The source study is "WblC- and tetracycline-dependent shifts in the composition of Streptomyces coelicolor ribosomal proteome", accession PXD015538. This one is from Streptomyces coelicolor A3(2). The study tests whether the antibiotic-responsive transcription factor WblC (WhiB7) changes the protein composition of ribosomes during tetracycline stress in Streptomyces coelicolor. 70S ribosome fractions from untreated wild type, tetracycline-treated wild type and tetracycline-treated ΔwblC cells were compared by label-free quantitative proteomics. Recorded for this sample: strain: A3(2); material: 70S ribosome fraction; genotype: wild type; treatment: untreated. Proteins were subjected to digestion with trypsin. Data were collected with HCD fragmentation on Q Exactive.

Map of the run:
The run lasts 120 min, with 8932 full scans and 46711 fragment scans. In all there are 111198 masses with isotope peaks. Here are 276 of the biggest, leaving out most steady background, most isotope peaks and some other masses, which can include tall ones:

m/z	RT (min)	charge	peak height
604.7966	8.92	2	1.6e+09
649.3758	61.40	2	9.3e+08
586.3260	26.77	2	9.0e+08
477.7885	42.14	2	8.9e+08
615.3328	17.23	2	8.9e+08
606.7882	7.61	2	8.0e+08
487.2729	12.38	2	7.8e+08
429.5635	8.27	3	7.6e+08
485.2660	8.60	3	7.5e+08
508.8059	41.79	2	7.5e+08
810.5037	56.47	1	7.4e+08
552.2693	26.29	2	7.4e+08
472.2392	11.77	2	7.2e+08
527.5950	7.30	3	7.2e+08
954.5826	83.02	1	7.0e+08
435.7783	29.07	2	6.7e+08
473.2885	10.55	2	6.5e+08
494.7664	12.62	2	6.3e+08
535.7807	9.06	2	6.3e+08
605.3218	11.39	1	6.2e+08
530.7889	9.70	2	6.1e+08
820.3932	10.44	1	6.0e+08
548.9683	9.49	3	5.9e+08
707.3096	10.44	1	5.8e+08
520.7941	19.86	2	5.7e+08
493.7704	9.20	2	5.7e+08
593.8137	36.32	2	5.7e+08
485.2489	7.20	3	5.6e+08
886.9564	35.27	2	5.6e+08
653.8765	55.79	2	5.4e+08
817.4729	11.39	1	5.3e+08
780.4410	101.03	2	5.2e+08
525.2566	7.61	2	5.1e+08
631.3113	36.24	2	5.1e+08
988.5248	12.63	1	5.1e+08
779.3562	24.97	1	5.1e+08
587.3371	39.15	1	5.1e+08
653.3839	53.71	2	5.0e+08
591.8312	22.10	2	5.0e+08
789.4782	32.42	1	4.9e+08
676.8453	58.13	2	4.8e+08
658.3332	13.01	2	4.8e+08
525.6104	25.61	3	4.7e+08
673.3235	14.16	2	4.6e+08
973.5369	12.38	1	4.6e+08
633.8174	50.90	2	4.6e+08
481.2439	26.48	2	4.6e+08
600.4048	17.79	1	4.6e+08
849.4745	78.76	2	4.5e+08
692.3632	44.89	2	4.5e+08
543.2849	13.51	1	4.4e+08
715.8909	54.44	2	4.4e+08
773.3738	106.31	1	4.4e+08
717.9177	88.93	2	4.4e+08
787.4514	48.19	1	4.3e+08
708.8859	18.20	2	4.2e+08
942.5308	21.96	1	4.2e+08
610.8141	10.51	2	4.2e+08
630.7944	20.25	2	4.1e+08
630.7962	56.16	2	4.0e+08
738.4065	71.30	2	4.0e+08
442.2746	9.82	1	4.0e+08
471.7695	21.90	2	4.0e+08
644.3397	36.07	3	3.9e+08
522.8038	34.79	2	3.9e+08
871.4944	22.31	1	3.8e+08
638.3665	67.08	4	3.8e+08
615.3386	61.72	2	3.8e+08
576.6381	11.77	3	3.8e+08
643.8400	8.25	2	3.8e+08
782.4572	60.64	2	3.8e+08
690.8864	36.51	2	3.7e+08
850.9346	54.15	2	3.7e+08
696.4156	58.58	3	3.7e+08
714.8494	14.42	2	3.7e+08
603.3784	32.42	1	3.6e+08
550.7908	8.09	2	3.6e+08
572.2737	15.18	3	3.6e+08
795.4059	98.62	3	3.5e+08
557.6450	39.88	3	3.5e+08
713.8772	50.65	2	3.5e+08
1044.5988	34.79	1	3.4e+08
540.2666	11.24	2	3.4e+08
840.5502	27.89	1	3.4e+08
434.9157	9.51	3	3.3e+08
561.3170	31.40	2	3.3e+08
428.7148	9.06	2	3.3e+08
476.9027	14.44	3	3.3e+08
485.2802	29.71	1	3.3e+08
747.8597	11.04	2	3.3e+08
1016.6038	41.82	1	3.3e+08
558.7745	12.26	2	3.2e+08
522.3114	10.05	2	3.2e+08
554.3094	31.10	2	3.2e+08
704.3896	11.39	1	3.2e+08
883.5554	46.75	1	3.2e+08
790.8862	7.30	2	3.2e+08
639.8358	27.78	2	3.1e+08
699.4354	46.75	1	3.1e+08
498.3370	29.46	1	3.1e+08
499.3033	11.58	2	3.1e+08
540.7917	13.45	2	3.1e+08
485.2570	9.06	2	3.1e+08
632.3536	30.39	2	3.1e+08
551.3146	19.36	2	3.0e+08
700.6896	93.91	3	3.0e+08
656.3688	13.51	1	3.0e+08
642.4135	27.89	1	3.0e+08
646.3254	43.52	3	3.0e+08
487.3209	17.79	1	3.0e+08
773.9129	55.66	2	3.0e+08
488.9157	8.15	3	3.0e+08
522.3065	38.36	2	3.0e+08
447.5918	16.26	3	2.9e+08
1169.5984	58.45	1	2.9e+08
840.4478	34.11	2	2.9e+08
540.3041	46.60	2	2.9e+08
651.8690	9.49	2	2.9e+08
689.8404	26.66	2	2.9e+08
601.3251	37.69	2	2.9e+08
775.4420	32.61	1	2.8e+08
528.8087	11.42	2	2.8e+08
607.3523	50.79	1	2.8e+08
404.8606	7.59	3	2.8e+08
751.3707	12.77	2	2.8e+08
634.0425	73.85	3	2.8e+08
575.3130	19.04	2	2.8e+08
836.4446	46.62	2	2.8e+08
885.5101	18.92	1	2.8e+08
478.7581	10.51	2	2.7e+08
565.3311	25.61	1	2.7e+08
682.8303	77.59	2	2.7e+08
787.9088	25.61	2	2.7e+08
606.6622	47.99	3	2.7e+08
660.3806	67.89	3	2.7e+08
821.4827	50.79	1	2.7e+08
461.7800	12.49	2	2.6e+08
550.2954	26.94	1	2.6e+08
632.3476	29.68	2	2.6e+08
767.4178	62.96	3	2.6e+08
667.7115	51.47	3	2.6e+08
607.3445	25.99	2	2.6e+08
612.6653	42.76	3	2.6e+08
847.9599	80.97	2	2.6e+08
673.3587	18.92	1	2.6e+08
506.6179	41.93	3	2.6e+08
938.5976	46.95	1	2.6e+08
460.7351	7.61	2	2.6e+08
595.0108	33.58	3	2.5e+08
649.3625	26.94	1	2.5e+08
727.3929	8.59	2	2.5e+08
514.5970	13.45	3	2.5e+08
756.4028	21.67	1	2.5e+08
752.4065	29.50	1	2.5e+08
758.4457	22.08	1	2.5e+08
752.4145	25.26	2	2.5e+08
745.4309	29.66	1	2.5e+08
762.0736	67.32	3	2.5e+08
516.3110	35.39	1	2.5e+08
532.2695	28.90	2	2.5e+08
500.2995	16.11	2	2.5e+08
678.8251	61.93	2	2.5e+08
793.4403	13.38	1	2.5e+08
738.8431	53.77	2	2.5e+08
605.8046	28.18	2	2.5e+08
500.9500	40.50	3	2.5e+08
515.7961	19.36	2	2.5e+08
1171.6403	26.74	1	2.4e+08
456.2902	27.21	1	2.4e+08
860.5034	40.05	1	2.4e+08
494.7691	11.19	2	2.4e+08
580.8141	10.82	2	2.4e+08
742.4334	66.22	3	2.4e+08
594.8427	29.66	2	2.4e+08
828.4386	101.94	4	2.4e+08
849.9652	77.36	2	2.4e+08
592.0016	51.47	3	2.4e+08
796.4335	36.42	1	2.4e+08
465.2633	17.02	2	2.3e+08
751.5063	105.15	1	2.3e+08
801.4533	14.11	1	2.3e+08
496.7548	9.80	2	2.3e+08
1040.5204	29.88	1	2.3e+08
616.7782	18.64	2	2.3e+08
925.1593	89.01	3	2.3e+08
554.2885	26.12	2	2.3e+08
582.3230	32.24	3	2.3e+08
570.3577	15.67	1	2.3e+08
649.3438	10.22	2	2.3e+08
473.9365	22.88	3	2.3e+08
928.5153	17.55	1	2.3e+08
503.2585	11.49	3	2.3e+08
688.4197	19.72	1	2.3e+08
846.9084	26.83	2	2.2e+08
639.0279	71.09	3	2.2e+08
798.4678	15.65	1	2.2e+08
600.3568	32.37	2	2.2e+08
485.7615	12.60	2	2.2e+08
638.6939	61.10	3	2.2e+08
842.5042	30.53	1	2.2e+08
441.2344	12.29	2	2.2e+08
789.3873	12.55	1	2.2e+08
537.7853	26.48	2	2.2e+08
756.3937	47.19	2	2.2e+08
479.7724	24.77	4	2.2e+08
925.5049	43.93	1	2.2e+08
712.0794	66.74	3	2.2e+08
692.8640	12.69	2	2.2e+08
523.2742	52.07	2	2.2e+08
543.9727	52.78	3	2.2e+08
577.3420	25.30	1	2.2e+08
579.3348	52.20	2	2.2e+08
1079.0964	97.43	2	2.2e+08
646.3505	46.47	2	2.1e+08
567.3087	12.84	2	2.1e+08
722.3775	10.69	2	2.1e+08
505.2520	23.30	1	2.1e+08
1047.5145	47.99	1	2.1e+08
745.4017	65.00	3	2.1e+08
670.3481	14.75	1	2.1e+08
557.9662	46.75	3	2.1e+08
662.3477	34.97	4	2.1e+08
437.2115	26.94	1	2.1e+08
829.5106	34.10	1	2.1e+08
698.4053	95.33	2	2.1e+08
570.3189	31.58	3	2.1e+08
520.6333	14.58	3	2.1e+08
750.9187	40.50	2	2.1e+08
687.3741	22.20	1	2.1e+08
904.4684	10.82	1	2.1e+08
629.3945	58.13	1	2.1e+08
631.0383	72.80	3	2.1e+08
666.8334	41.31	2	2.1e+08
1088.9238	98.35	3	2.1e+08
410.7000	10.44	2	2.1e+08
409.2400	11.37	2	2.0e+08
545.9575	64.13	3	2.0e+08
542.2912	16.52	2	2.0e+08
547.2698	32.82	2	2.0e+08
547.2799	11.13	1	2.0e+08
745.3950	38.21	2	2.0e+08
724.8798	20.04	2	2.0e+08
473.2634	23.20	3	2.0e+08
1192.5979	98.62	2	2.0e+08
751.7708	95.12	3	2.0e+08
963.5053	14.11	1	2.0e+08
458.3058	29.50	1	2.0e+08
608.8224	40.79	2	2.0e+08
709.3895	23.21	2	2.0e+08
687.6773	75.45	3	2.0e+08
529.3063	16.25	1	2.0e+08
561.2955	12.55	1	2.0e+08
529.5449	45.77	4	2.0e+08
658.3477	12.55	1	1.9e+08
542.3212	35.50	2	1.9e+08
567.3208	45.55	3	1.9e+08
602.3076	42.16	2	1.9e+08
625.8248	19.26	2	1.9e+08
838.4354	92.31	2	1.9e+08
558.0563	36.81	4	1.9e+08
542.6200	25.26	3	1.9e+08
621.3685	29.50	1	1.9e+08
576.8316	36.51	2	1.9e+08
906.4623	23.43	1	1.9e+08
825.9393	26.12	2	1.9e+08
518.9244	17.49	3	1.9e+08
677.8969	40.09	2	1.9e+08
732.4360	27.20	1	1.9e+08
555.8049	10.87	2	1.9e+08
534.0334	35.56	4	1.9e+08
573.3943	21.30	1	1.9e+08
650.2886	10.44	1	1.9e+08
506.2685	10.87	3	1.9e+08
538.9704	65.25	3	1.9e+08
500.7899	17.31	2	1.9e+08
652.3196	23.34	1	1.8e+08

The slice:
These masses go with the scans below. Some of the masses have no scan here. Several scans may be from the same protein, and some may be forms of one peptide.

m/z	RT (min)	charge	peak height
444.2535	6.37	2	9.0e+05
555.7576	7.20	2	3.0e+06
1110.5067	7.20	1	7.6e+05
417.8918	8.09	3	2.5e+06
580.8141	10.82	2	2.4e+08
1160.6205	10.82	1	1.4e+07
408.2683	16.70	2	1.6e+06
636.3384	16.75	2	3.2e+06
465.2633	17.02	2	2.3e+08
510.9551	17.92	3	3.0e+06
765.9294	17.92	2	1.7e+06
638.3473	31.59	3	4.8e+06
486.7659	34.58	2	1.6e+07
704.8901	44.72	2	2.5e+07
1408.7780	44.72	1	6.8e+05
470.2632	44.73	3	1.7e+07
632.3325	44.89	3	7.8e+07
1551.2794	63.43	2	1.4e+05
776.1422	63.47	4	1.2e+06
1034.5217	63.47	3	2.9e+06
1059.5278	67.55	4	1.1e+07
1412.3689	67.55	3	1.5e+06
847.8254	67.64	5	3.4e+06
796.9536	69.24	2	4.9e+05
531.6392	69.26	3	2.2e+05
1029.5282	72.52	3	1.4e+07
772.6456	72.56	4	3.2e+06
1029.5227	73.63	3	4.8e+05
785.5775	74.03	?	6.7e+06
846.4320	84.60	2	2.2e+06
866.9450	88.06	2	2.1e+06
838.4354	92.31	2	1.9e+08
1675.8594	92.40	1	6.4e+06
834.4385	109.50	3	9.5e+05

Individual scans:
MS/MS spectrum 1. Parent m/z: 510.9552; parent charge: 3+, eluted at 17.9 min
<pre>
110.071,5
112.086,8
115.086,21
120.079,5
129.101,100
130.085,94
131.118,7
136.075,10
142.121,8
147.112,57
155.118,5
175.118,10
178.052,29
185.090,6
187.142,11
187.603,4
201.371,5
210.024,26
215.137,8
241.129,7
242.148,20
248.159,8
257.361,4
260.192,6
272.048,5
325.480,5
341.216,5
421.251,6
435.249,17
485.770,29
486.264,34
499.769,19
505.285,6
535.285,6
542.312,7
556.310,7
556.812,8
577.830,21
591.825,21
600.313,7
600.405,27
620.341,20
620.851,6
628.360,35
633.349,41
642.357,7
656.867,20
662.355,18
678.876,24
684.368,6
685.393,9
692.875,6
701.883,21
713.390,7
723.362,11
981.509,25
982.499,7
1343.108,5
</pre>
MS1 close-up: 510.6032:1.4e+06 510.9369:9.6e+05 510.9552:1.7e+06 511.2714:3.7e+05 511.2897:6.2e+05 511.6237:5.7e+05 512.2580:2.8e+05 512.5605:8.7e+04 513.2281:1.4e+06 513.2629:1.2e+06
Peaks accounted for: imm(R-17) = 112.086, y1-18 = 129.101, y1-17 = 130.085, y1 = 147.112, a2 = 187.142, b2 = 215.137, y2 = 248.159, b7^2+ = 435.249, b4 = 486.264, b8^2+ = 499.769, p-17^3+ = 505.285, b9^2+ = 556.310, b9^2+ 13C = 556.812, b10^2+ = 591.825, b11-18^2+ = 633.349, b11^2+ = 642.357, b12-17^2+ = 684.368, a6 = 685.393, b12^2+ = 692.875, b6 = 713.390, b8-17 = 981.509
Call: ITRDQVREIATTK [0.99]
Source protein: Large ribosomal subunit protein uL11 (rplK, P0A463)

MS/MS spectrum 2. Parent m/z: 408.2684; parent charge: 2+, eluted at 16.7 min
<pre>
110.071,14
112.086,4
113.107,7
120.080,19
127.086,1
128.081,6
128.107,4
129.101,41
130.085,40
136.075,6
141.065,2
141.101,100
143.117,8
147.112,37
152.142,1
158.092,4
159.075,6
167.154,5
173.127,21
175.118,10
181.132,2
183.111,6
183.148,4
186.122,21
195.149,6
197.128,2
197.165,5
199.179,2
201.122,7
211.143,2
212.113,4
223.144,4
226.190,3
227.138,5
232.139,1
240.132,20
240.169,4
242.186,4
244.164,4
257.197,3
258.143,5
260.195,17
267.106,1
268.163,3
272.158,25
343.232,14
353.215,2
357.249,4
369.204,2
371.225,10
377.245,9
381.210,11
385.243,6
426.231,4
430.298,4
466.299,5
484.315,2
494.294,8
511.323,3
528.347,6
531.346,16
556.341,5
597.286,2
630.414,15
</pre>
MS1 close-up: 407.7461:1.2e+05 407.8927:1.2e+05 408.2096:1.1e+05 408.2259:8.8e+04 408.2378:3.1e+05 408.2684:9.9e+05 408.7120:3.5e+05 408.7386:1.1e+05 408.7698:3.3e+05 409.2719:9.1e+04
Peaks accounted for: y1-18 = 129.101, y1-17 = 130.085, y1 = 147.112, b1 = 186.122, int. VTG-18 = 240.132, y2-18 = 242.186, a2 = 257.197, int. VTG = 258.143, y2 = 260.195, b2-17 = 268.163, int. TGL = 272.158, int. VTGL = 371.225, int. TGLI = 385.243, b4-17 = 426.231, y4 = 430.298, a5 = 528.347, y5 = 531.346, b5 = 556.341, y6 = 630.414
Call: [+57.0215]-KVTGLIK [0.75]; else K[+57.0215]VTGLIK [0.15]
Localization is not certain.
Source protein: Large ribosomal subunit protein uL11 (rplK, P0A463)

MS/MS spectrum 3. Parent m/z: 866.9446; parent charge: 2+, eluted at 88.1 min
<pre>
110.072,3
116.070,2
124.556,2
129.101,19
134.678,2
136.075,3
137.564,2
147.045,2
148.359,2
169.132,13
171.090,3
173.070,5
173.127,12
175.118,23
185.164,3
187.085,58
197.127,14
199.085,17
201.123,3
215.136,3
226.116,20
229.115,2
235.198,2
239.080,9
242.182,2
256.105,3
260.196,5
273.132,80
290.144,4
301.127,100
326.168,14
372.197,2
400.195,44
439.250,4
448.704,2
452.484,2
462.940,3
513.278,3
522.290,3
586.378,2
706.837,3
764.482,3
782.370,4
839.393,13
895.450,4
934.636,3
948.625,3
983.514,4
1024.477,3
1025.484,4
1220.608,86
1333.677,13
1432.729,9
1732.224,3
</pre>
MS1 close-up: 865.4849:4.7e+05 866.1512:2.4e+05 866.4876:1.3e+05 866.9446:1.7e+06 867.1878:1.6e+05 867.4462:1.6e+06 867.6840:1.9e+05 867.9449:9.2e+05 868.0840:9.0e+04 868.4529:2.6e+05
Peaks accounted for: imm(Y) = 136.075, int. PV-28 = 169.132, int. TV-28 = 173.127, y1 = 175.118, int. PV = 197.127, int. TV = 201.123, int. IT = 215.136, int. VE = 229.115, a2 = 273.132, y2 = 290.144, b2 = 301.127, int. PVE = 326.168, a3 = 372.197, b3 = 400.195, int. IPVE = 439.250, b4 = 513.278, y7 = 895.450, y10 = 1220.608
Call: [+57.0215]-GWVIPVEITVYEDR [0.70]
Source protein: Large ribosomal subunit protein uL11 (rplK, P0A463), if the peptide is right

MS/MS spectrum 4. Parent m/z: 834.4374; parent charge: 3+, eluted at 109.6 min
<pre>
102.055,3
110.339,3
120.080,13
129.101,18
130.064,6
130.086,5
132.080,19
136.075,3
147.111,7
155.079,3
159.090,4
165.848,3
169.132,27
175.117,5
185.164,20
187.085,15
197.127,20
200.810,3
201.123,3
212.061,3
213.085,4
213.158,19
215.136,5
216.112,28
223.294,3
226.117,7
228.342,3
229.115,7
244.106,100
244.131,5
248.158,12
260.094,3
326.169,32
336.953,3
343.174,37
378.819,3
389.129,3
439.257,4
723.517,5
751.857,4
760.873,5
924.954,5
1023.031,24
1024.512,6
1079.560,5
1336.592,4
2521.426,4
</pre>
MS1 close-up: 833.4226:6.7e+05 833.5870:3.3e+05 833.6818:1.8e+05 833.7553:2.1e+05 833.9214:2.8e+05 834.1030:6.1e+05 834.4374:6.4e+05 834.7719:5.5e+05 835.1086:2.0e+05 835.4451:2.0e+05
Peaks accounted for: imm(E) = 102.055, imm(F) = 120.080, y1-18 = 129.101, y1-17 = 130.086, imm(Y) = 136.075, y1 = 147.111, imm(W) = 159.090, int. PV-28 = 169.132, int. VI-28 = 185.164, int. PV = 197.127, int. TV = 201.123, int. VI = 213.158, int. IT = 215.136, a2 = 216.112, int. VE = 229.115, b2 = 244.106, y2 = 248.158, int. PVE = 326.169, b3 = 343.174, y15^2+ = 924.954, y17^2+ = 1023.031, y18^2+ = 1079.560
Call: GWVIPVEITVYEDRSFTFITK picked at isotope +1 [0.90]
Source protein: Large ribosomal subunit protein uL11 (rplK, P0A463)

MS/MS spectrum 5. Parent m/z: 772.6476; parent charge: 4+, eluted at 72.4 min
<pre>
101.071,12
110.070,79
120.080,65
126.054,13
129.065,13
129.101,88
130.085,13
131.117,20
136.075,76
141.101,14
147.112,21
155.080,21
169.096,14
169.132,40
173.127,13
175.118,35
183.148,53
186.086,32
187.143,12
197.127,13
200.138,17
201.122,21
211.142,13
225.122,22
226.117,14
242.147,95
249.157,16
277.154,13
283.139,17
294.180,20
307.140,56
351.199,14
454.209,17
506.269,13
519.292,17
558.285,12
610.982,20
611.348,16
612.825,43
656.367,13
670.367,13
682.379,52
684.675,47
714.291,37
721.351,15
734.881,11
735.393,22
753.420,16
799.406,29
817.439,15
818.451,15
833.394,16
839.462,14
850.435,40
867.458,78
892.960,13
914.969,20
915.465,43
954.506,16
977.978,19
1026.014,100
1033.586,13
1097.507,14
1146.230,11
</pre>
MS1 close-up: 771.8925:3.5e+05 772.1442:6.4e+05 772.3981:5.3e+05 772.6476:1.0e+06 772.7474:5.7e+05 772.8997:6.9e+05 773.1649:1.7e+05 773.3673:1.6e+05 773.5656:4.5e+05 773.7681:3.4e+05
Peaks accounted for: imm(Q) = 101.071, imm(H) = 110.070, imm(F) = 120.080, int. AG = 129.065, y1-18 = 129.101, y1-17 = 130.085, int. PA-28 = 141.101, y1 = 147.112, int. GP = 155.080, int. PA = 169.096, int. PV-28 = 169.132, int. AN = 186.086, int. PV = 197.127, b2-17 = 225.122, int. GPA = 226.117, b2 = 242.147, int. ANP = 283.139, int. PPV = 294.180, y2 = 307.140, int. PPVG = 351.199, y3 = 454.209, int. PAPPVG = 519.292, b6 = 611.348, b7 = 682.379, y5 = 714.291, b8 = 753.420, a9 = 839.462, b9-17 = 850.435, b9 = 867.458, y19^2+ = 1026.014, y9 = 1097.507
Call: LQIQAGAANPAPPVGPALGQHGVNIMEFC[+57.0215]K picked at isotope +2 [0.90]
Source protein: Large ribosomal subunit protein uL11 (rplK, P0A463)

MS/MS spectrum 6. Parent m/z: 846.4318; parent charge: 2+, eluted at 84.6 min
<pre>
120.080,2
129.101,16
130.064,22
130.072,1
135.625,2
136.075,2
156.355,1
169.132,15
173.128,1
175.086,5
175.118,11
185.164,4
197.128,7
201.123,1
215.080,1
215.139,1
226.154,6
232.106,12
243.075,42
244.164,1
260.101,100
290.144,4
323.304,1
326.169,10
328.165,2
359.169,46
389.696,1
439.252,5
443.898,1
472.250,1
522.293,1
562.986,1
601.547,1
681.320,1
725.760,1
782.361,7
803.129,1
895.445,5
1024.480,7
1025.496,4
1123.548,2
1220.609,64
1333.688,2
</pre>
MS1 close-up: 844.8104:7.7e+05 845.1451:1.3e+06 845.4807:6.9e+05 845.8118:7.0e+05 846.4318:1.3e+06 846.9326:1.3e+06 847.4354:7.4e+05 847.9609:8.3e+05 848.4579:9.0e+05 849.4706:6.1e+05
Peaks accounted for: imm(Y) = 136.075, int. PV-28 = 169.132, int. TV-28 = 173.128, y1 = 175.118, int. PV = 197.128, int. TV = 201.123, int. IT = 215.139, a2 = 232.106, b2 = 260.101, y2 = 290.144, int. PVE = 326.169, b3 = 359.169, int. IPVE = 439.252, b4 = 472.250, y5 = 681.320, y6 = 782.361, y7 = 895.445, y8 = 1024.480, y9 = 1123.548, y10 = 1220.609, y11 = 1333.688
Call: GW[+15.9949]VIPVEITVYEDR [0.75]
Source protein: Large ribosomal subunit protein uL11 (rplK, P0A463), if the peptide is right

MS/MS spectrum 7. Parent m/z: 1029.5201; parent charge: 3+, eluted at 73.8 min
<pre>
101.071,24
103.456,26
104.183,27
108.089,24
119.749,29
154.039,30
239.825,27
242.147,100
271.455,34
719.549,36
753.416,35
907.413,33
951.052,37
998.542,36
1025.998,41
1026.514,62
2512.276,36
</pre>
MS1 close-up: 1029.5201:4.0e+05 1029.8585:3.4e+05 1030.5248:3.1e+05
Peaks accounted for: imm(Q) = 101.071, b2 = 242.147, b8 = 753.416, y19^2+ = 1026.514
Call: LQIQAGAANPAPPVGPALGQHGVN[+0.9840]IMEFC[+57.0215]K [0.25]; else LQIQAGAANPAPPVGPALGQHGVNIMEFC[+57.0215]K picked at isotope +1 [0.15]; else LQIQAGAAN[+0.9840]PAPPVGPALGQHGVNIMEFC[+57.0215]K [0.10]; else LQIQAGAANPAPPVGPALGQ[+0.9840]HGVNIMEFC[+57.0215]K [0.05]
The 1 Da shift has two readings: isotope or deamidation.
Source protein: Large ribosomal subunit protein uL11 (rplK, P0A463), if the peptide is right

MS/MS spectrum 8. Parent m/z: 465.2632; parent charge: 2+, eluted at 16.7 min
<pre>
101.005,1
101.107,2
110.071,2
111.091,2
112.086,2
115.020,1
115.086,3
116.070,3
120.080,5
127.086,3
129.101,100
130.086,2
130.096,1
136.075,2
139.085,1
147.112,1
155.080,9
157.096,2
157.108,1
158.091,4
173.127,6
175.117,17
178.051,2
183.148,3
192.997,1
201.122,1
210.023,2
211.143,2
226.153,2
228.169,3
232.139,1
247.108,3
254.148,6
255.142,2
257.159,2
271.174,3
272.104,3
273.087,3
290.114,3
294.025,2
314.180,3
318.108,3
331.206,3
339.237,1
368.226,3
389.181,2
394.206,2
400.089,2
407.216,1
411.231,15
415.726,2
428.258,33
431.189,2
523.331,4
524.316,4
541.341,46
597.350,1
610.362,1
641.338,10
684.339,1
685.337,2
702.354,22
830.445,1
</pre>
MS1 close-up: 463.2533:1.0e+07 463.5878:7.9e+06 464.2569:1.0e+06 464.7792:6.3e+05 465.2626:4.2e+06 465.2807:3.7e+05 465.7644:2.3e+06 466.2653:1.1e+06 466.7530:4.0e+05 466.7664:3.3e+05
Peaks accounted for: no assignments
Call: unknown

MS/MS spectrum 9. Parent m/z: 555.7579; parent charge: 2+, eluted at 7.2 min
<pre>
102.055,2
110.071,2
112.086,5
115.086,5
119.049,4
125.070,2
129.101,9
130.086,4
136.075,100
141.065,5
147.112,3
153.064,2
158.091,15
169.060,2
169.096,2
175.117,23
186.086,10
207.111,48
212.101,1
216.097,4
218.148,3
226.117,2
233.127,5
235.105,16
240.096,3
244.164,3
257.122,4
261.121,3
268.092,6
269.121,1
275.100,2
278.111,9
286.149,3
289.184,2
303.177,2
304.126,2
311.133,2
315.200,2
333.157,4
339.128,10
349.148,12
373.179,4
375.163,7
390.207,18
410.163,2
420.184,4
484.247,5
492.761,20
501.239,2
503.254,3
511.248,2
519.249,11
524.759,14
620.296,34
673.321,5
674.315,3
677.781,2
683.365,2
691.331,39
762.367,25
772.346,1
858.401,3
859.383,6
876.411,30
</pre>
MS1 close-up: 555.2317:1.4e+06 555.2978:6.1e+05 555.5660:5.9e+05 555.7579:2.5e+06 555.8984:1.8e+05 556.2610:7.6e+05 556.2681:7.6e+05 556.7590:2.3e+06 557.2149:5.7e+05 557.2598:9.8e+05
Peaks accounted for: imm(E) = 102.055, imm(R-17) = 112.086, imm(Y) = 136.075, y1-17 = 158.091, y1 = 175.117, int. NA = 186.086, a2 = 207.111, int. SQ = 216.097, b2 = 235.105, int. NAA = 257.122, int. YN = 278.111, y2-17 = 286.149, y2 = 303.177, b3 = 349.148, y3-17 = 373.179, y3 = 390.207, b4 = 420.184, y4-18 = 501.239, y4 = 519.249, y5 = 620.296, y6-18 = 673.321, y6 = 691.331, y7 = 762.367, y8-18 = 858.401, y8-17 = 859.383, y8 = 876.411
Call: AYNAATESQR [0.99]
Source protein: Large ribosomal subunit protein uL11 (rplK, P0A463)

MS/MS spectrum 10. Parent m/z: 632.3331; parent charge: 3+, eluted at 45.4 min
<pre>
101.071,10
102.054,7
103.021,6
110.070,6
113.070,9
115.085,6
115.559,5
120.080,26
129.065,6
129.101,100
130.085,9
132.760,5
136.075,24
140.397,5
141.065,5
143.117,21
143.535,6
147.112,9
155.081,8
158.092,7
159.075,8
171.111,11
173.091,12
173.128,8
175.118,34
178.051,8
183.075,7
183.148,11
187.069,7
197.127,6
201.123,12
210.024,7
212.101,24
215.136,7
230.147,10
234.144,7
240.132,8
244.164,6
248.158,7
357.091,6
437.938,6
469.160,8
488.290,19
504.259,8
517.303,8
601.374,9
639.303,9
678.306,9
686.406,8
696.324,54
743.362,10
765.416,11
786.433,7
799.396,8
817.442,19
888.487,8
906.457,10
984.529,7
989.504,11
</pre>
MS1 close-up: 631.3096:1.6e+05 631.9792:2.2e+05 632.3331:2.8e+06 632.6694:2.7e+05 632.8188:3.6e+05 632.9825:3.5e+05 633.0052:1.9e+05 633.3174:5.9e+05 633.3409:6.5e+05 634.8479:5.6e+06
Peaks accounted for: imm(Q) = 101.071, imm(E) = 102.054, y1-17 = 158.092, y1 = 175.118, a2 = 197.127, y5 = 488.290, b9^2+ = 504.259, y6 = 601.374, b5 = 639.303, b6-18 = 678.306, b6 = 696.324, y8 = 817.442, y9 = 888.487, b8 = 906.457, b9-18 = 989.504
Call: [-17.0265]-QLREEGPLTATDLGGAKR [0.90]
Source protein: Winged helix-turn-helix domain-containing protein (SCO3007, Q9KYX4)

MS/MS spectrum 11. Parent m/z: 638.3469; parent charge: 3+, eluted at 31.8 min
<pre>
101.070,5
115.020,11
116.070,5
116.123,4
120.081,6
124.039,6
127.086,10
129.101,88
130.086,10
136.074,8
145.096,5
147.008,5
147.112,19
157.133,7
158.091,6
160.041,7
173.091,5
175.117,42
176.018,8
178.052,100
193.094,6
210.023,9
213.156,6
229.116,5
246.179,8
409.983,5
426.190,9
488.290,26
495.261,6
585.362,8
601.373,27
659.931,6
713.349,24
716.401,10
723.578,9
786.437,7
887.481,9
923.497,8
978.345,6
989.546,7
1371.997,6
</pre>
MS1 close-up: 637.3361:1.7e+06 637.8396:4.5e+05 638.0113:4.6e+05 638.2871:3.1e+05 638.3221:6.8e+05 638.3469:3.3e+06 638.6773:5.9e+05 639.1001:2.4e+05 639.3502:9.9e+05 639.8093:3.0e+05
Peaks accounted for: a1 = 101.070, y1-17 = 158.091, y1 = 175.117, y5 = 488.290, y10^2+ = 495.261, y6 = 601.373, b6 = 713.349, y7 = 716.401, b8 = 923.497, y10 = 989.546
Call: QLREEGPLTATDLGGAKR picked at isotope +1 [0.90]
Source protein: Winged helix-turn-helix domain-containing protein (SCO3007, Q9KYX4)

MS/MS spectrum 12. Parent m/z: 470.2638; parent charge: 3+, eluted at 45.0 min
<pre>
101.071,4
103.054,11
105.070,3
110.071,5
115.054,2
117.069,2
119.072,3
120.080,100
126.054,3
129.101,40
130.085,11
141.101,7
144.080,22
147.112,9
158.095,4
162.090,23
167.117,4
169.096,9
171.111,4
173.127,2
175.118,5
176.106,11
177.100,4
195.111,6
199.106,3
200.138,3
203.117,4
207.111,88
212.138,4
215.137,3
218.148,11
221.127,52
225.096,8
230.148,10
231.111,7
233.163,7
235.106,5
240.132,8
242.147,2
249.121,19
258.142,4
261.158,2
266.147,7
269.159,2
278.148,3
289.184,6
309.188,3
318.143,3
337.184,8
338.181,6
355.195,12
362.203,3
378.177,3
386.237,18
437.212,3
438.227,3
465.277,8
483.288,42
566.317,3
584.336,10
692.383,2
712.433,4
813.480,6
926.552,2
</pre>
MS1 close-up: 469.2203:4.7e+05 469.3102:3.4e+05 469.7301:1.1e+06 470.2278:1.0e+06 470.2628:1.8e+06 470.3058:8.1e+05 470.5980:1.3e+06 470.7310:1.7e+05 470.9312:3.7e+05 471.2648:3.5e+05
Peaks accounted for: imm(F) = 120.080, y1-18 = 129.101, y1-17 = 130.085, int. PA-28 = 141.101, y1 = 147.112, int. PP-28 = 167.117, int. PA = 169.096, int. TP-28 = 171.111, int. PP = 195.111, int. TP = 199.106, y2-18 = 200.138, a2 = 207.111, int. TK-18 = 212.138, int. IT = 215.137, y2 = 218.148, int. FT-28 = 221.127, int. TK = 230.148, int. FT-18 = 231.111, int. FI-28 = 233.163, b2 = 235.106, int. PAA = 240.132, y5^2+ = 242.147, int. FT = 249.121, int. FI = 261.158, int. PPA = 266.147, y3 = 289.184, b3-18 = 318.143, int. PPAA = 337.184, int. TFI = 362.203, y4 = 386.237, y5 = 483.288, y6-18 = 566.317, y6 = 584.336, y7 = 712.433, y8 = 813.480, y9 = 926.552
Call: SFTFITKTPPAAK [0.99]
Source protein: Large ribosomal subunit protein uL11 (rplK, P0A463)

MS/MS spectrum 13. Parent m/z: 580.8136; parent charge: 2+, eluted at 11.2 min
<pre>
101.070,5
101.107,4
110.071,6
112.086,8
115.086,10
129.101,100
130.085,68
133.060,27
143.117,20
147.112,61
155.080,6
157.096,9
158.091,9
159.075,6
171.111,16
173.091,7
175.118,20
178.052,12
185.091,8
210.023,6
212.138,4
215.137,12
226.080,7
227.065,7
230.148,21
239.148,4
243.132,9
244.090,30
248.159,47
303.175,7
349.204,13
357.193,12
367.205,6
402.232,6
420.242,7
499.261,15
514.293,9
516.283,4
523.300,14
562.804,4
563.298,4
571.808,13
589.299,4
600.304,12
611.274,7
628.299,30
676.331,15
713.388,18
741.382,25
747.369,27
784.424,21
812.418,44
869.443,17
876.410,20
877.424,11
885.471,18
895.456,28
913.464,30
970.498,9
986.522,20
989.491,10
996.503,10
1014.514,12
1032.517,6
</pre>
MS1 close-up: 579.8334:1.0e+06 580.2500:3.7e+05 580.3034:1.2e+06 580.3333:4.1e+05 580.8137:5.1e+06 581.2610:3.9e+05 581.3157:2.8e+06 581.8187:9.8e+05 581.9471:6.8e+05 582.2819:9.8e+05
Peaks accounted for: imm(Q) = 101.070, imm(K) = 101.107, imm(R-17) = 112.086, y1-18 = 129.101, y1-17 = 130.085, y1 = 147.112, int. AT-18 = 155.080, int. AT = 173.091, int. EI-28 = 215.137, b2-18 = 226.080, b2-17 = 227.065, y2-18 = 230.148, int. EI = 243.132, b2 = 244.090, y2 = 248.159, y3 = 349.204, y4-18 = 402.232, y4 = 420.242, b4 = 499.261, y9-18^2+ = 514.293, y9^2+ = 523.300, p-18^2+ = 571.808, a5 = 600.304, b5-17 = 611.274, b5 = 628.299, a6 = 713.388, b6 = 741.382, a7 = 784.424, b7 = 812.418, a8 = 885.471, b8-18 = 895.456, b8 = 913.464, a9 = 986.522, b9-18 = 996.503, b9 = 1014.514
Call: DQVREIATTK [0.99]
Source protein: Large ribosomal subunit protein uL11 (rplK, P0A463)

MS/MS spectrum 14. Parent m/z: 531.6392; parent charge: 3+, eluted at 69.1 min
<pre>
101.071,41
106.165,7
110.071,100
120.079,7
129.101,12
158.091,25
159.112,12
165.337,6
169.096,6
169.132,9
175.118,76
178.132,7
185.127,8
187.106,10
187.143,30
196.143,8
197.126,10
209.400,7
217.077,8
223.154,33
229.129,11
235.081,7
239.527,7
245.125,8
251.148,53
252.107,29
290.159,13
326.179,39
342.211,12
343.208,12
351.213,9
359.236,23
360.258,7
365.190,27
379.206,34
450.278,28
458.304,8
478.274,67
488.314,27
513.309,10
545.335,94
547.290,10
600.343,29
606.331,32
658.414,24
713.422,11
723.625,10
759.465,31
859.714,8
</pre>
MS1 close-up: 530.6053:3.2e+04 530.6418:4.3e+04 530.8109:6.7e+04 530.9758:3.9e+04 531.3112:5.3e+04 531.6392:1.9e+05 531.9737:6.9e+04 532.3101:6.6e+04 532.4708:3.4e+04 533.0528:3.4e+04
Peaks accounted for: imm(Q) = 101.071, imm(H) = 110.071, y1-17 = 158.091, int. SV-28 = 159.112, int. SV-18 = 169.096, y1 = 175.118, int. LA = 185.127, int. SV = 187.106, a2 = 223.154, y2-17 = 229.129, b2 = 251.148, b3-18 = 290.159, y3-17 = 342.211, a4 = 351.213, y3 = 359.236, b4 = 379.206, a5 = 450.278, y4 = 458.304, b5 = 478.274, y5 = 545.335, b6 = 606.331, y6 = 658.414, y7 = 759.465
Call: HLGAVQLDTISVLAR [0.99]
Source protein: Winged helix-turn-helix domain-containing protein (SCO3007, Q9KYX4)

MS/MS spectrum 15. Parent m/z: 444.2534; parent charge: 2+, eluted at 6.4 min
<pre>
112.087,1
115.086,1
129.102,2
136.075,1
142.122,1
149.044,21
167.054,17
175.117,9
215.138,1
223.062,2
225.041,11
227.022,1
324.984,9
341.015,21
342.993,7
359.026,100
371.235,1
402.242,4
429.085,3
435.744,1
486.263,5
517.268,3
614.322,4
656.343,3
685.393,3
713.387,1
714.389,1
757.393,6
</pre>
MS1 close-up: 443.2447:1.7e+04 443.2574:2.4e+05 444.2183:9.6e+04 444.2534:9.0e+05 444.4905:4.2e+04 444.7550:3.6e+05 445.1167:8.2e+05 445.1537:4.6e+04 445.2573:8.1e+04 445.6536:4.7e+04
Against scan 1, this peptide measures about 643.35 Da lighter. The peaks in common include scan 1's b2, b4 and b6.
Peaks accounted for: imm(R-17) = 112.087, y1 = 175.117, b2 = 215.138, b3 = 371.235, y3 = 402.242, p-17^2+ = 435.744, b4 = 486.263, y4 = 517.268, b5 = 614.322, y5-17 = 656.343, a6 = 685.393, b6 = 713.387, y6-17 = 757.393
Call: ITRDQVR [0.99]
Source protein: Large ribosomal subunit protein uL11 (rplK, P0A463)

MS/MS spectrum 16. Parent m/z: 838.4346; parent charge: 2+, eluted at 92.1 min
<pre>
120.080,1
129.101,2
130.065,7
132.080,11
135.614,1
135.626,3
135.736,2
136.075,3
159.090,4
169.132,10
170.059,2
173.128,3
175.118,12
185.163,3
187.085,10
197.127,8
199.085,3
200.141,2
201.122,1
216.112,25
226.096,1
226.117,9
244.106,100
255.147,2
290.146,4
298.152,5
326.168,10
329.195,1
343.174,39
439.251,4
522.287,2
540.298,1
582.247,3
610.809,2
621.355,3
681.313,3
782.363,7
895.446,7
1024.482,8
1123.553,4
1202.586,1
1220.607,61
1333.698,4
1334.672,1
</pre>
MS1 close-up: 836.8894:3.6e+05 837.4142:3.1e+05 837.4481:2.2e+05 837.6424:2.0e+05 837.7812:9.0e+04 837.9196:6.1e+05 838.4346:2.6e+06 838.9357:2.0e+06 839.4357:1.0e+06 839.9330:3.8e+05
Peaks accounted for: imm(Y) = 136.075, imm(W) = 159.090, int. PV-28 = 169.132, int. TV-28 = 173.128, y1 = 175.118, int. PV = 197.127, int. TV = 201.122, a2 = 216.112, b2-18 = 226.096, b2 = 244.106, y2 = 290.146, int. PVE = 326.168, b3 = 343.174, int. IPVE = 439.251, int. PVEIT = 540.298, y4 = 582.247, y10^2+ = 610.809, y5 = 681.313, y6 = 782.363, y7 = 895.446, y8 = 1024.482, y9 = 1123.553, y10-18 = 1202.586, y10 = 1220.607, y11 = 1333.698
Call: GWVIPVEITVYEDR [0.98]
Source protein: Large ribosomal subunit protein uL11 (rplK, P0A463)

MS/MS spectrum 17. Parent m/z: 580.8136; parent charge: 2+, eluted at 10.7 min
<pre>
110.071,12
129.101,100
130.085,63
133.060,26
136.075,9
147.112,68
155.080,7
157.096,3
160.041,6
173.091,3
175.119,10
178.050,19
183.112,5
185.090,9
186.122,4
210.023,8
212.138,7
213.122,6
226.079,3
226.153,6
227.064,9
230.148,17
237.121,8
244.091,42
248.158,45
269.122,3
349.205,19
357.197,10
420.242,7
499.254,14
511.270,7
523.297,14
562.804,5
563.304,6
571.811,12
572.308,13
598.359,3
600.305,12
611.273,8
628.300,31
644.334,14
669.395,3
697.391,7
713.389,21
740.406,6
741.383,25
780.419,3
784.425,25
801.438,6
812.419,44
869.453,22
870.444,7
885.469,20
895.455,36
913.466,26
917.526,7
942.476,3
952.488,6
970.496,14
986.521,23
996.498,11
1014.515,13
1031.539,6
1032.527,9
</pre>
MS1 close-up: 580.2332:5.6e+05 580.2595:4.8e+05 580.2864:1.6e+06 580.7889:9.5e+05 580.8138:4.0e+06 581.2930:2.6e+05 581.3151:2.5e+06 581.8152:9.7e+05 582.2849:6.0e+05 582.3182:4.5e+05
The same precursor as scan 13. The peaks in common include that scan's b7, b8, b9, y1, y2, y3, y4 and y9^2+.
Peaks accounted for: y1-18 = 129.101, y1-17 = 130.085, y1 = 147.112, int. AT-18 = 155.080, int. AT = 173.091, b2-18 = 226.079, b2-17 = 227.064, y2-18 = 230.148, b2 = 244.091, y2 = 248.158, y3 = 349.205, y4 = 420.242, b4 = 499.254, y9^2+ = 523.297, p-18^2+ = 571.811, p-18^2+ 13C = 572.308, a5 = 600.305, b5-17 = 611.273, b5 = 628.300, a6 = 713.389, b6 = 741.383, a7 = 784.425, y7-17 = 801.438, b7 = 812.419, a8 = 885.469, b8-18 = 895.455, b8 = 913.466, y8 = 917.526, a9 = 986.521, b9-18 = 996.498, b9 = 1014.515
Call: DQVREIATTK [0.99]
Source protein: Large ribosomal subunit protein uL11 (rplK, P0A463)

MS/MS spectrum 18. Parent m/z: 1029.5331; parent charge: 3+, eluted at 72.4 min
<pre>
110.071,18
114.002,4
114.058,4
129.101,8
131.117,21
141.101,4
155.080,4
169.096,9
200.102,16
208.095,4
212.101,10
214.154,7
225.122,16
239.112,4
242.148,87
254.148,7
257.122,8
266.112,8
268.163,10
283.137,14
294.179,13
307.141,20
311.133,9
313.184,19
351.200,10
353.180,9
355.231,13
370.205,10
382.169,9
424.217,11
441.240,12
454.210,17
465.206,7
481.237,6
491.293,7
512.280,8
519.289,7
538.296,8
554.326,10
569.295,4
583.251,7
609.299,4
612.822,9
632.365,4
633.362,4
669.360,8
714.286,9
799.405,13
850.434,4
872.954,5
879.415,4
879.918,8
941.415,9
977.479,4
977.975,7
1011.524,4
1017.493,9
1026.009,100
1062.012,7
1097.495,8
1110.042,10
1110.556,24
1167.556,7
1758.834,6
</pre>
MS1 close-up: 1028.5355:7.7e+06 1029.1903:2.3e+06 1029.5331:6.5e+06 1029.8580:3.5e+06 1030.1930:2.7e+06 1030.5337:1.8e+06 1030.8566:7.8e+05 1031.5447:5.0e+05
Peaks accounted for: imm(H) = 110.071, y1-18 = 129.101, int. PA-28 = 141.101, int. GP = 155.080, int. PA = 169.096, int. QA = 200.102, int. NP = 212.101, a2 = 214.154, b2-17 = 225.122, b2 = 242.148, int. PVG = 254.148, int. QAG = 257.122, int. ANP = 283.137, int. PPV = 294.179, y2 = 307.141, int. IQA = 313.184, int. PPVG = 351.200, b3 = 355.231, int. QIQ = 370.205, int. QIQA = 441.240, y3 = 454.210, int. PAPPVG = 519.289, b5 = 554.326, y4 = 583.251, y5 = 714.286, b9-17 = 850.434, y16^2+ = 879.415, y16^2+ 13C = 879.918, y7 = 941.415, y18^2+ = 977.479, y18^2+ 13C = 977.975, y19-17^2+ = 1017.493, y19^2+ = 1026.009, y9 = 1097.495, y21^2+ = 1110.042
Call: LQIQAGAANPAPPVGPALGQHGVNIMEFC[+57.0215]K picked at isotope +1 [0.60]; else LQIQAGAAN[+0.9840]PAPPVGPALGQHGVNIMEFC[+57.0215]K [0.20]; else LQIQAGAANPAPPVGPALGQ[+0.9840]HGVNIMEFC[+57.0215]K [0.05]
The 1 Da shift has two readings: isotope or deamidation.
Source protein: Large ribosomal subunit protein uL11 (rplK, P0A463)

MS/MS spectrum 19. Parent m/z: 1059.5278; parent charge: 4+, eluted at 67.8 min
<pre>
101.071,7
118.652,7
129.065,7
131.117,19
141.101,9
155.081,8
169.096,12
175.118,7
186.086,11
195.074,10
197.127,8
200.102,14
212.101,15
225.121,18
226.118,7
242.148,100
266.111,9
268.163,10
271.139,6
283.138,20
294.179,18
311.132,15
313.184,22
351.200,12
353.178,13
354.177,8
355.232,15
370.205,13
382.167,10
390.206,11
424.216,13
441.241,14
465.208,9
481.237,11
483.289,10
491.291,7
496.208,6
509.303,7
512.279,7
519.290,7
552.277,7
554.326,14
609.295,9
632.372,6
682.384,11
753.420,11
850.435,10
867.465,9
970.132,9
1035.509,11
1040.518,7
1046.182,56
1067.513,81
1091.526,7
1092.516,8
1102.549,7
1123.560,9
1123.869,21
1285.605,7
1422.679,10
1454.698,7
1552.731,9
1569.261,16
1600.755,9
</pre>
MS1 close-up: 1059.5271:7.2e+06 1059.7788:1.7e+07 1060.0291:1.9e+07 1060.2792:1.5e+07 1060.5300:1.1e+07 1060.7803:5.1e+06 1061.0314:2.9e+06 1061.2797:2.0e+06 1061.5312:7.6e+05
Peaks accounted for: imm(Q) = 101.071, y1 = 175.118, int. AGA = 200.102, b2-17 = 225.121, int. GPA = 226.118, b2 = 242.148, int. GVN = 271.139, int. ANP = 283.138, int. PPV = 294.179, int. IQA = 313.184, int. PPVG = 351.200, int. AANP = 354.177, b3 = 355.232, int. QIQ = 370.205, y3 = 390.206, int. QIQA = 441.241, b4 = 483.289, int. PAPPVG = 519.290, b5 = 554.326, b7 = 682.384, b8 = 753.420, b9-17 = 850.435, b9 = 867.465, y29^3+ = 1067.513, y29^2+ = 1600.755
Call: LQIQAGAANPAPPVGPALGQHGVNIM[+15.9949]EFC[+57.0215]K[+42.0106]AYNAATESQR [0.90]
Source protein: Large ribosomal subunit protein uL11 (rplK, P0A463)

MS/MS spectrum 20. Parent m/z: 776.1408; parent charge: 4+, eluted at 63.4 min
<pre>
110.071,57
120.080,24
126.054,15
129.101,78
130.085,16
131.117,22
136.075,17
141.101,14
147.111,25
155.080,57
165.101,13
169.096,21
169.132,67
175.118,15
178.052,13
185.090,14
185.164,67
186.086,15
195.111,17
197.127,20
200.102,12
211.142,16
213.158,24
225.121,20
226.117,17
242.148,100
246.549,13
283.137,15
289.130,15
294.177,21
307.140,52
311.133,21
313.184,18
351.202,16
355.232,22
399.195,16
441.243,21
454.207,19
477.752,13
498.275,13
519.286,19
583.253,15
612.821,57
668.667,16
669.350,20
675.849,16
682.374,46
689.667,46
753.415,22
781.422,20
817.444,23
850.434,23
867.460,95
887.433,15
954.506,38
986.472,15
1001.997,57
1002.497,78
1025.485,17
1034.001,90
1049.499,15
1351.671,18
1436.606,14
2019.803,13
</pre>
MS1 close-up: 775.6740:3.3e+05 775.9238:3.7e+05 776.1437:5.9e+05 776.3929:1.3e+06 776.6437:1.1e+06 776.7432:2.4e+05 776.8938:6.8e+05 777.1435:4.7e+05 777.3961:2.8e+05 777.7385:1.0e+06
Against scan 19, this peptide measures about 1133.55 Da lighter. Shared peaks include that scan's b2, b3, b7, b8 and b9. Shifted by that mass, divided by the ion's charge: scan 19's y29^2+ to 1034.001 (y19^2+ here), y29^3+ to 689.667 (y19^3+ here).
Peaks accounted for: imm(H) = 110.071, imm(F) = 120.080, y1-18 = 129.101, y1-17 = 130.085, y1 = 147.111, int. AGA = 200.102, b2-17 = 225.121, int. GPA = 226.117, b2 = 242.148, int. ANP = 283.137, y2-18 = 289.130, int. PPV = 294.177, y2 = 307.140, int. IQA = 313.184, int. PPVG = 351.202, b3 = 355.232, int. QIQA = 441.243, y3 = 454.207, int. PAPPVG = 519.286, y4 = 583.253, b7 = 682.374, y19^3+ = 689.667, b8 = 753.415, b9-17 = 850.434, b9 = 867.460, y19-64^2+ = 1001.997, y19-64^2+ 13C = 1002.497, y19-17^2+ = 1025.485, y19^2+ = 1034.001, y9-64 = 1049.499
Call: LQIQAGAANPAPPVGPALGQHGVNIM[+15.9949]EFC[+57.0215]K [0.90]
Source protein: Large ribosomal subunit protein uL11 (rplK, P0A463)

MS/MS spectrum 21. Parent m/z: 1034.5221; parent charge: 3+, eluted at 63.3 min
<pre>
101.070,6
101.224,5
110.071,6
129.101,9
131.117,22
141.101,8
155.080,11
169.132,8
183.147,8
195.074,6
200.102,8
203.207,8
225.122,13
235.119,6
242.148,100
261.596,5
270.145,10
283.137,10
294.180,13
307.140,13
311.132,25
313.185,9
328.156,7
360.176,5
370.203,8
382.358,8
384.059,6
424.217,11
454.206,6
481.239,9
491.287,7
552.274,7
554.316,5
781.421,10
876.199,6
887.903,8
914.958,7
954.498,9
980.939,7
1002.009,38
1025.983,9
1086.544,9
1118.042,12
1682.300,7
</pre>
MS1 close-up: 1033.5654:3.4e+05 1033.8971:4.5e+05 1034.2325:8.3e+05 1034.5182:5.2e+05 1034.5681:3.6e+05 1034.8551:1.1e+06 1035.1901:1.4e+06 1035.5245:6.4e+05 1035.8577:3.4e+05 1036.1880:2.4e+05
Same neutral mass as scan 20, at another charge and at about the same time. The peaks in common include that scan's b2, y2 and y3.
Peaks accounted for: imm(Q) = 101.070, imm(H) = 110.071, y1-18 = 129.101, int. AGA = 200.102, b2-17 = 225.122, b2 = 242.148, int. PPV = 294.180, y2 = 307.140, int. IQA = 313.185, y3 = 454.206, y21^2+ = 1118.042
Call: LQIQAGAANPAPPVGPALGQHGVNIM[+15.9949]EFC[+57.0215]K [0.60]
Source protein: Large ribosomal subunit protein uL11 (rplK, P0A463), if the peptide is right

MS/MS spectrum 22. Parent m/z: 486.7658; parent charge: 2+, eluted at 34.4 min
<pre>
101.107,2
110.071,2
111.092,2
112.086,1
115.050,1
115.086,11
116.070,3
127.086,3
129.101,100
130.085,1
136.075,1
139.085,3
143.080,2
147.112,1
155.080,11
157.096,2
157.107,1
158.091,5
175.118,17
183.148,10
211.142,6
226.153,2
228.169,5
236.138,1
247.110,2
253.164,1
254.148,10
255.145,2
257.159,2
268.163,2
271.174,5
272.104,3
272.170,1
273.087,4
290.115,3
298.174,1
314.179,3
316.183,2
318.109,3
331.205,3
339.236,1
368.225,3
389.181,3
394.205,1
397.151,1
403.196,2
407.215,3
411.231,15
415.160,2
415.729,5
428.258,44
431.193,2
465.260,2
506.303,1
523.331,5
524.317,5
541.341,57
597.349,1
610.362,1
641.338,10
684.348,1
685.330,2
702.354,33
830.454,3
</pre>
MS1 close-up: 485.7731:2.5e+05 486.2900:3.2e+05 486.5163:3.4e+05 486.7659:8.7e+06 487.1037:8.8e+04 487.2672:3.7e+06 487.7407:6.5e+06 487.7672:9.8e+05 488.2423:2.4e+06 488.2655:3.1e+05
Peaks accounted for: imm(R-17) = 112.086, y1-18 = 157.107, y1-17 = 158.091, y1 = 175.118, b2-18 = 253.164, b2-17 = 254.148, b2 = 271.174, b3 = 368.225, y6-18 = 684.348, b6 = 685.330, y6 = 702.354
Call: K[+43.0058]VPMADLR [0.20]; else [+43.0058]-KVPMADLR [0.10]
Localization is not certain.
Source protein: DUF1697 domain-containing protein (SCO6092, Q9ADH1), if the peptide is right

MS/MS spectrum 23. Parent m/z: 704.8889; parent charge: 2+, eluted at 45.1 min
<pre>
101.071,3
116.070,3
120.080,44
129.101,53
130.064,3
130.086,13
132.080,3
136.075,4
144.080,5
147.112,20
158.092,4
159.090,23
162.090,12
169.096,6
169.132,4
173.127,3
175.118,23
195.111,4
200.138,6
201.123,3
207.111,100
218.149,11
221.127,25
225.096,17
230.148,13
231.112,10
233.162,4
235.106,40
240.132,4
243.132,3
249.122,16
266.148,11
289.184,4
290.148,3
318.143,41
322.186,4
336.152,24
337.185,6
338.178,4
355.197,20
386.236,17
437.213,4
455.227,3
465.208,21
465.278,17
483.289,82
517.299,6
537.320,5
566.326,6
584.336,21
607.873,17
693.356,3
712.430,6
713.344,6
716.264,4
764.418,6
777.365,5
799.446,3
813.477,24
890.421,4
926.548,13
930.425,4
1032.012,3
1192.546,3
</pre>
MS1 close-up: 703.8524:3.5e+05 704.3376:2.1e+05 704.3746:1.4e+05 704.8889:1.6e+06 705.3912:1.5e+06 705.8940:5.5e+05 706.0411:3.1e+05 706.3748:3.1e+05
The same neutral mass as scan 12, at another charge and at about the same time. Recurring here: that scan's y1, y2, y3, y4, y5, y6, y7 and y8.
Peaks accounted for: imm(F) = 120.080, y1-18 = 129.101, y1-17 = 130.086, y1 = 147.112, int. PA = 169.096, int. PP = 195.111, y2-18 = 200.138, y2-17 = 201.123, a2 = 207.111, y2 = 218.149, int. FT-28 = 221.127, int. TK = 230.148, int. FT-18 = 231.112, b2 = 235.106, int. PAA = 240.132, int. FT = 249.122, int. PPA = 266.148, y3 = 289.184, b3-18 = 318.143, b3 = 336.152, int. PPAA = 337.185, y4 = 386.236, b4-18 = 465.208, y5 = 483.289, y10^2+ = 537.320, y6-18 = 566.326, y6 = 584.336, y7 = 712.430, y8 = 813.477
Call: SFTFITKTPPAAK [0.99]
Source protein: Large ribosomal subunit protein uL11 (rplK, P0A463)

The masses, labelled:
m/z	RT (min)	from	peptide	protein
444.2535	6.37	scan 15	ITRDQVR	rplK
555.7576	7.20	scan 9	AYNAATESQR	rplK
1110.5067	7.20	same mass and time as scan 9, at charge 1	AYNAATESQR	rplK
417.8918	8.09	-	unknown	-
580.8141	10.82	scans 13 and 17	DQVREIATTK	rplK
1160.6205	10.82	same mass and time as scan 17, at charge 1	DQVREIATTK	rplK
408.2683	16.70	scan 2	[+57.0215]-KVTGLIK (site uncertain)	rplK
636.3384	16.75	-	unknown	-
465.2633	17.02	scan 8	unknown	-
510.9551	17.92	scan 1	ITRDQVREIATTK	rplK
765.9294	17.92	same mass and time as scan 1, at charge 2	ITRDQVREIATTK	rplK
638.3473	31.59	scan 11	QLREEGPLTATDLGGAKR picked at isotope +1	Winged helix-turn-helix domain-containing protein (Q9KYX4)
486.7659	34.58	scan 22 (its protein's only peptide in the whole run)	K[+43.0058]VPMADLR (only a guess)	DUF1697 domain-containing protein (Q9ADH1), if the peptide is right (rests on one peptide)
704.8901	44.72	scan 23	SFTFITKTPPAAK	rplK
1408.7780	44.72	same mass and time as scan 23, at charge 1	SFTFITKTPPAAK	rplK
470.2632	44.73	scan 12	SFTFITKTPPAAK	rplK
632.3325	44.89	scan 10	[-17.0265]-QLREEGPLTATDLGGAKR	Winged helix-turn-helix domain-containing protein (Q9KYX4)
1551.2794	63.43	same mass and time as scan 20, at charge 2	LQIQAGAANPAPPVGPALGQHGVNIM[+15.9949]EFC[+57.0215]K	rplK
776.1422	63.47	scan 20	LQIQAGAANPAPPVGPALGQHGVNIM[+15.9949]EFC[+57.0215]K	rplK
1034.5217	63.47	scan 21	LQIQAGAANPAPPVGPALGQHGVNIM[+15.9949]EFC[+57.0215]K (uncertain)	rplK, if the peptide is right
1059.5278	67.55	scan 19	LQIQAGAANPAPPVGPALGQHGVNIM[+15.9949]EFC[+57.0215]K[+42.0106]AYNAATESQR	rplK
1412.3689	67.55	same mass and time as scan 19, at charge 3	LQIQAGAANPAPPVGPALGQHGVNIM[+15.9949]EFC[+57.0215]K[+42.0106]AYNAATESQR	rplK
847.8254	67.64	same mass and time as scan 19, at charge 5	LQIQAGAANPAPPVGPALGQHGVNIM[+15.9949]EFC[+57.0215]K[+42.0106]AYNAATESQR	rplK
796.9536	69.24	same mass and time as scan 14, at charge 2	HLGAVQLDTISVLAR	Winged helix-turn-helix domain-containing protein (Q9KYX4)
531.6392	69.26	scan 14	HLGAVQLDTISVLAR	Winged helix-turn-helix domain-containing protein (Q9KYX4)
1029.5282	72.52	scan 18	LQIQAGAANPAPPVGPALGQHGVNIMEFC[+57.0215]K picked at isotope +1 (uncertain)	rplK
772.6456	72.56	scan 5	LQIQAGAANPAPPVGPALGQHGVNIMEFC[+57.0215]K picked at isotope +2	rplK
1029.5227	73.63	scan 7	LQIQAGAANPAPPVGPALGQHGVN[+0.9840]IMEFC[+57.0215]K (only a guess)	rplK, if the peptide is right
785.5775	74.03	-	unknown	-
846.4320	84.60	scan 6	GW[+15.9949]VIPVEITVYEDR (uncertain)	rplK, if the peptide is right
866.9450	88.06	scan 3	[+57.0215]-GWVIPVEITVYEDR (uncertain)	rplK, if the peptide is right
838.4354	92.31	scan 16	GWVIPVEITVYEDR	rplK
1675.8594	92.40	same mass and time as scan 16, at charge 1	GWVIPVEITVYEDR	rplK
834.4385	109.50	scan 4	GWVIPVEITVYEDRSFTFITK picked at isotope +1	rplK

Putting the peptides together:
- Scans 1, 2, 4, 5, 9, 12, 13, 15, 16, 17, 18, 19, 20 and 23: 10 peptides of Large ribosomal subunit protein uL11 (rplK, P0A463). These scans cover residues 7-80 and 103-115 of its 144 residues. Scans 3, 6, 7 and 21 may belong here too.
- Scans 10, 11 and 14: 2 peptides of Winged helix-turn-helix domain-containing protein (SCO3007, Q9KYX4). These scans cover residues 42-56 and 131-148 of its 391 residues.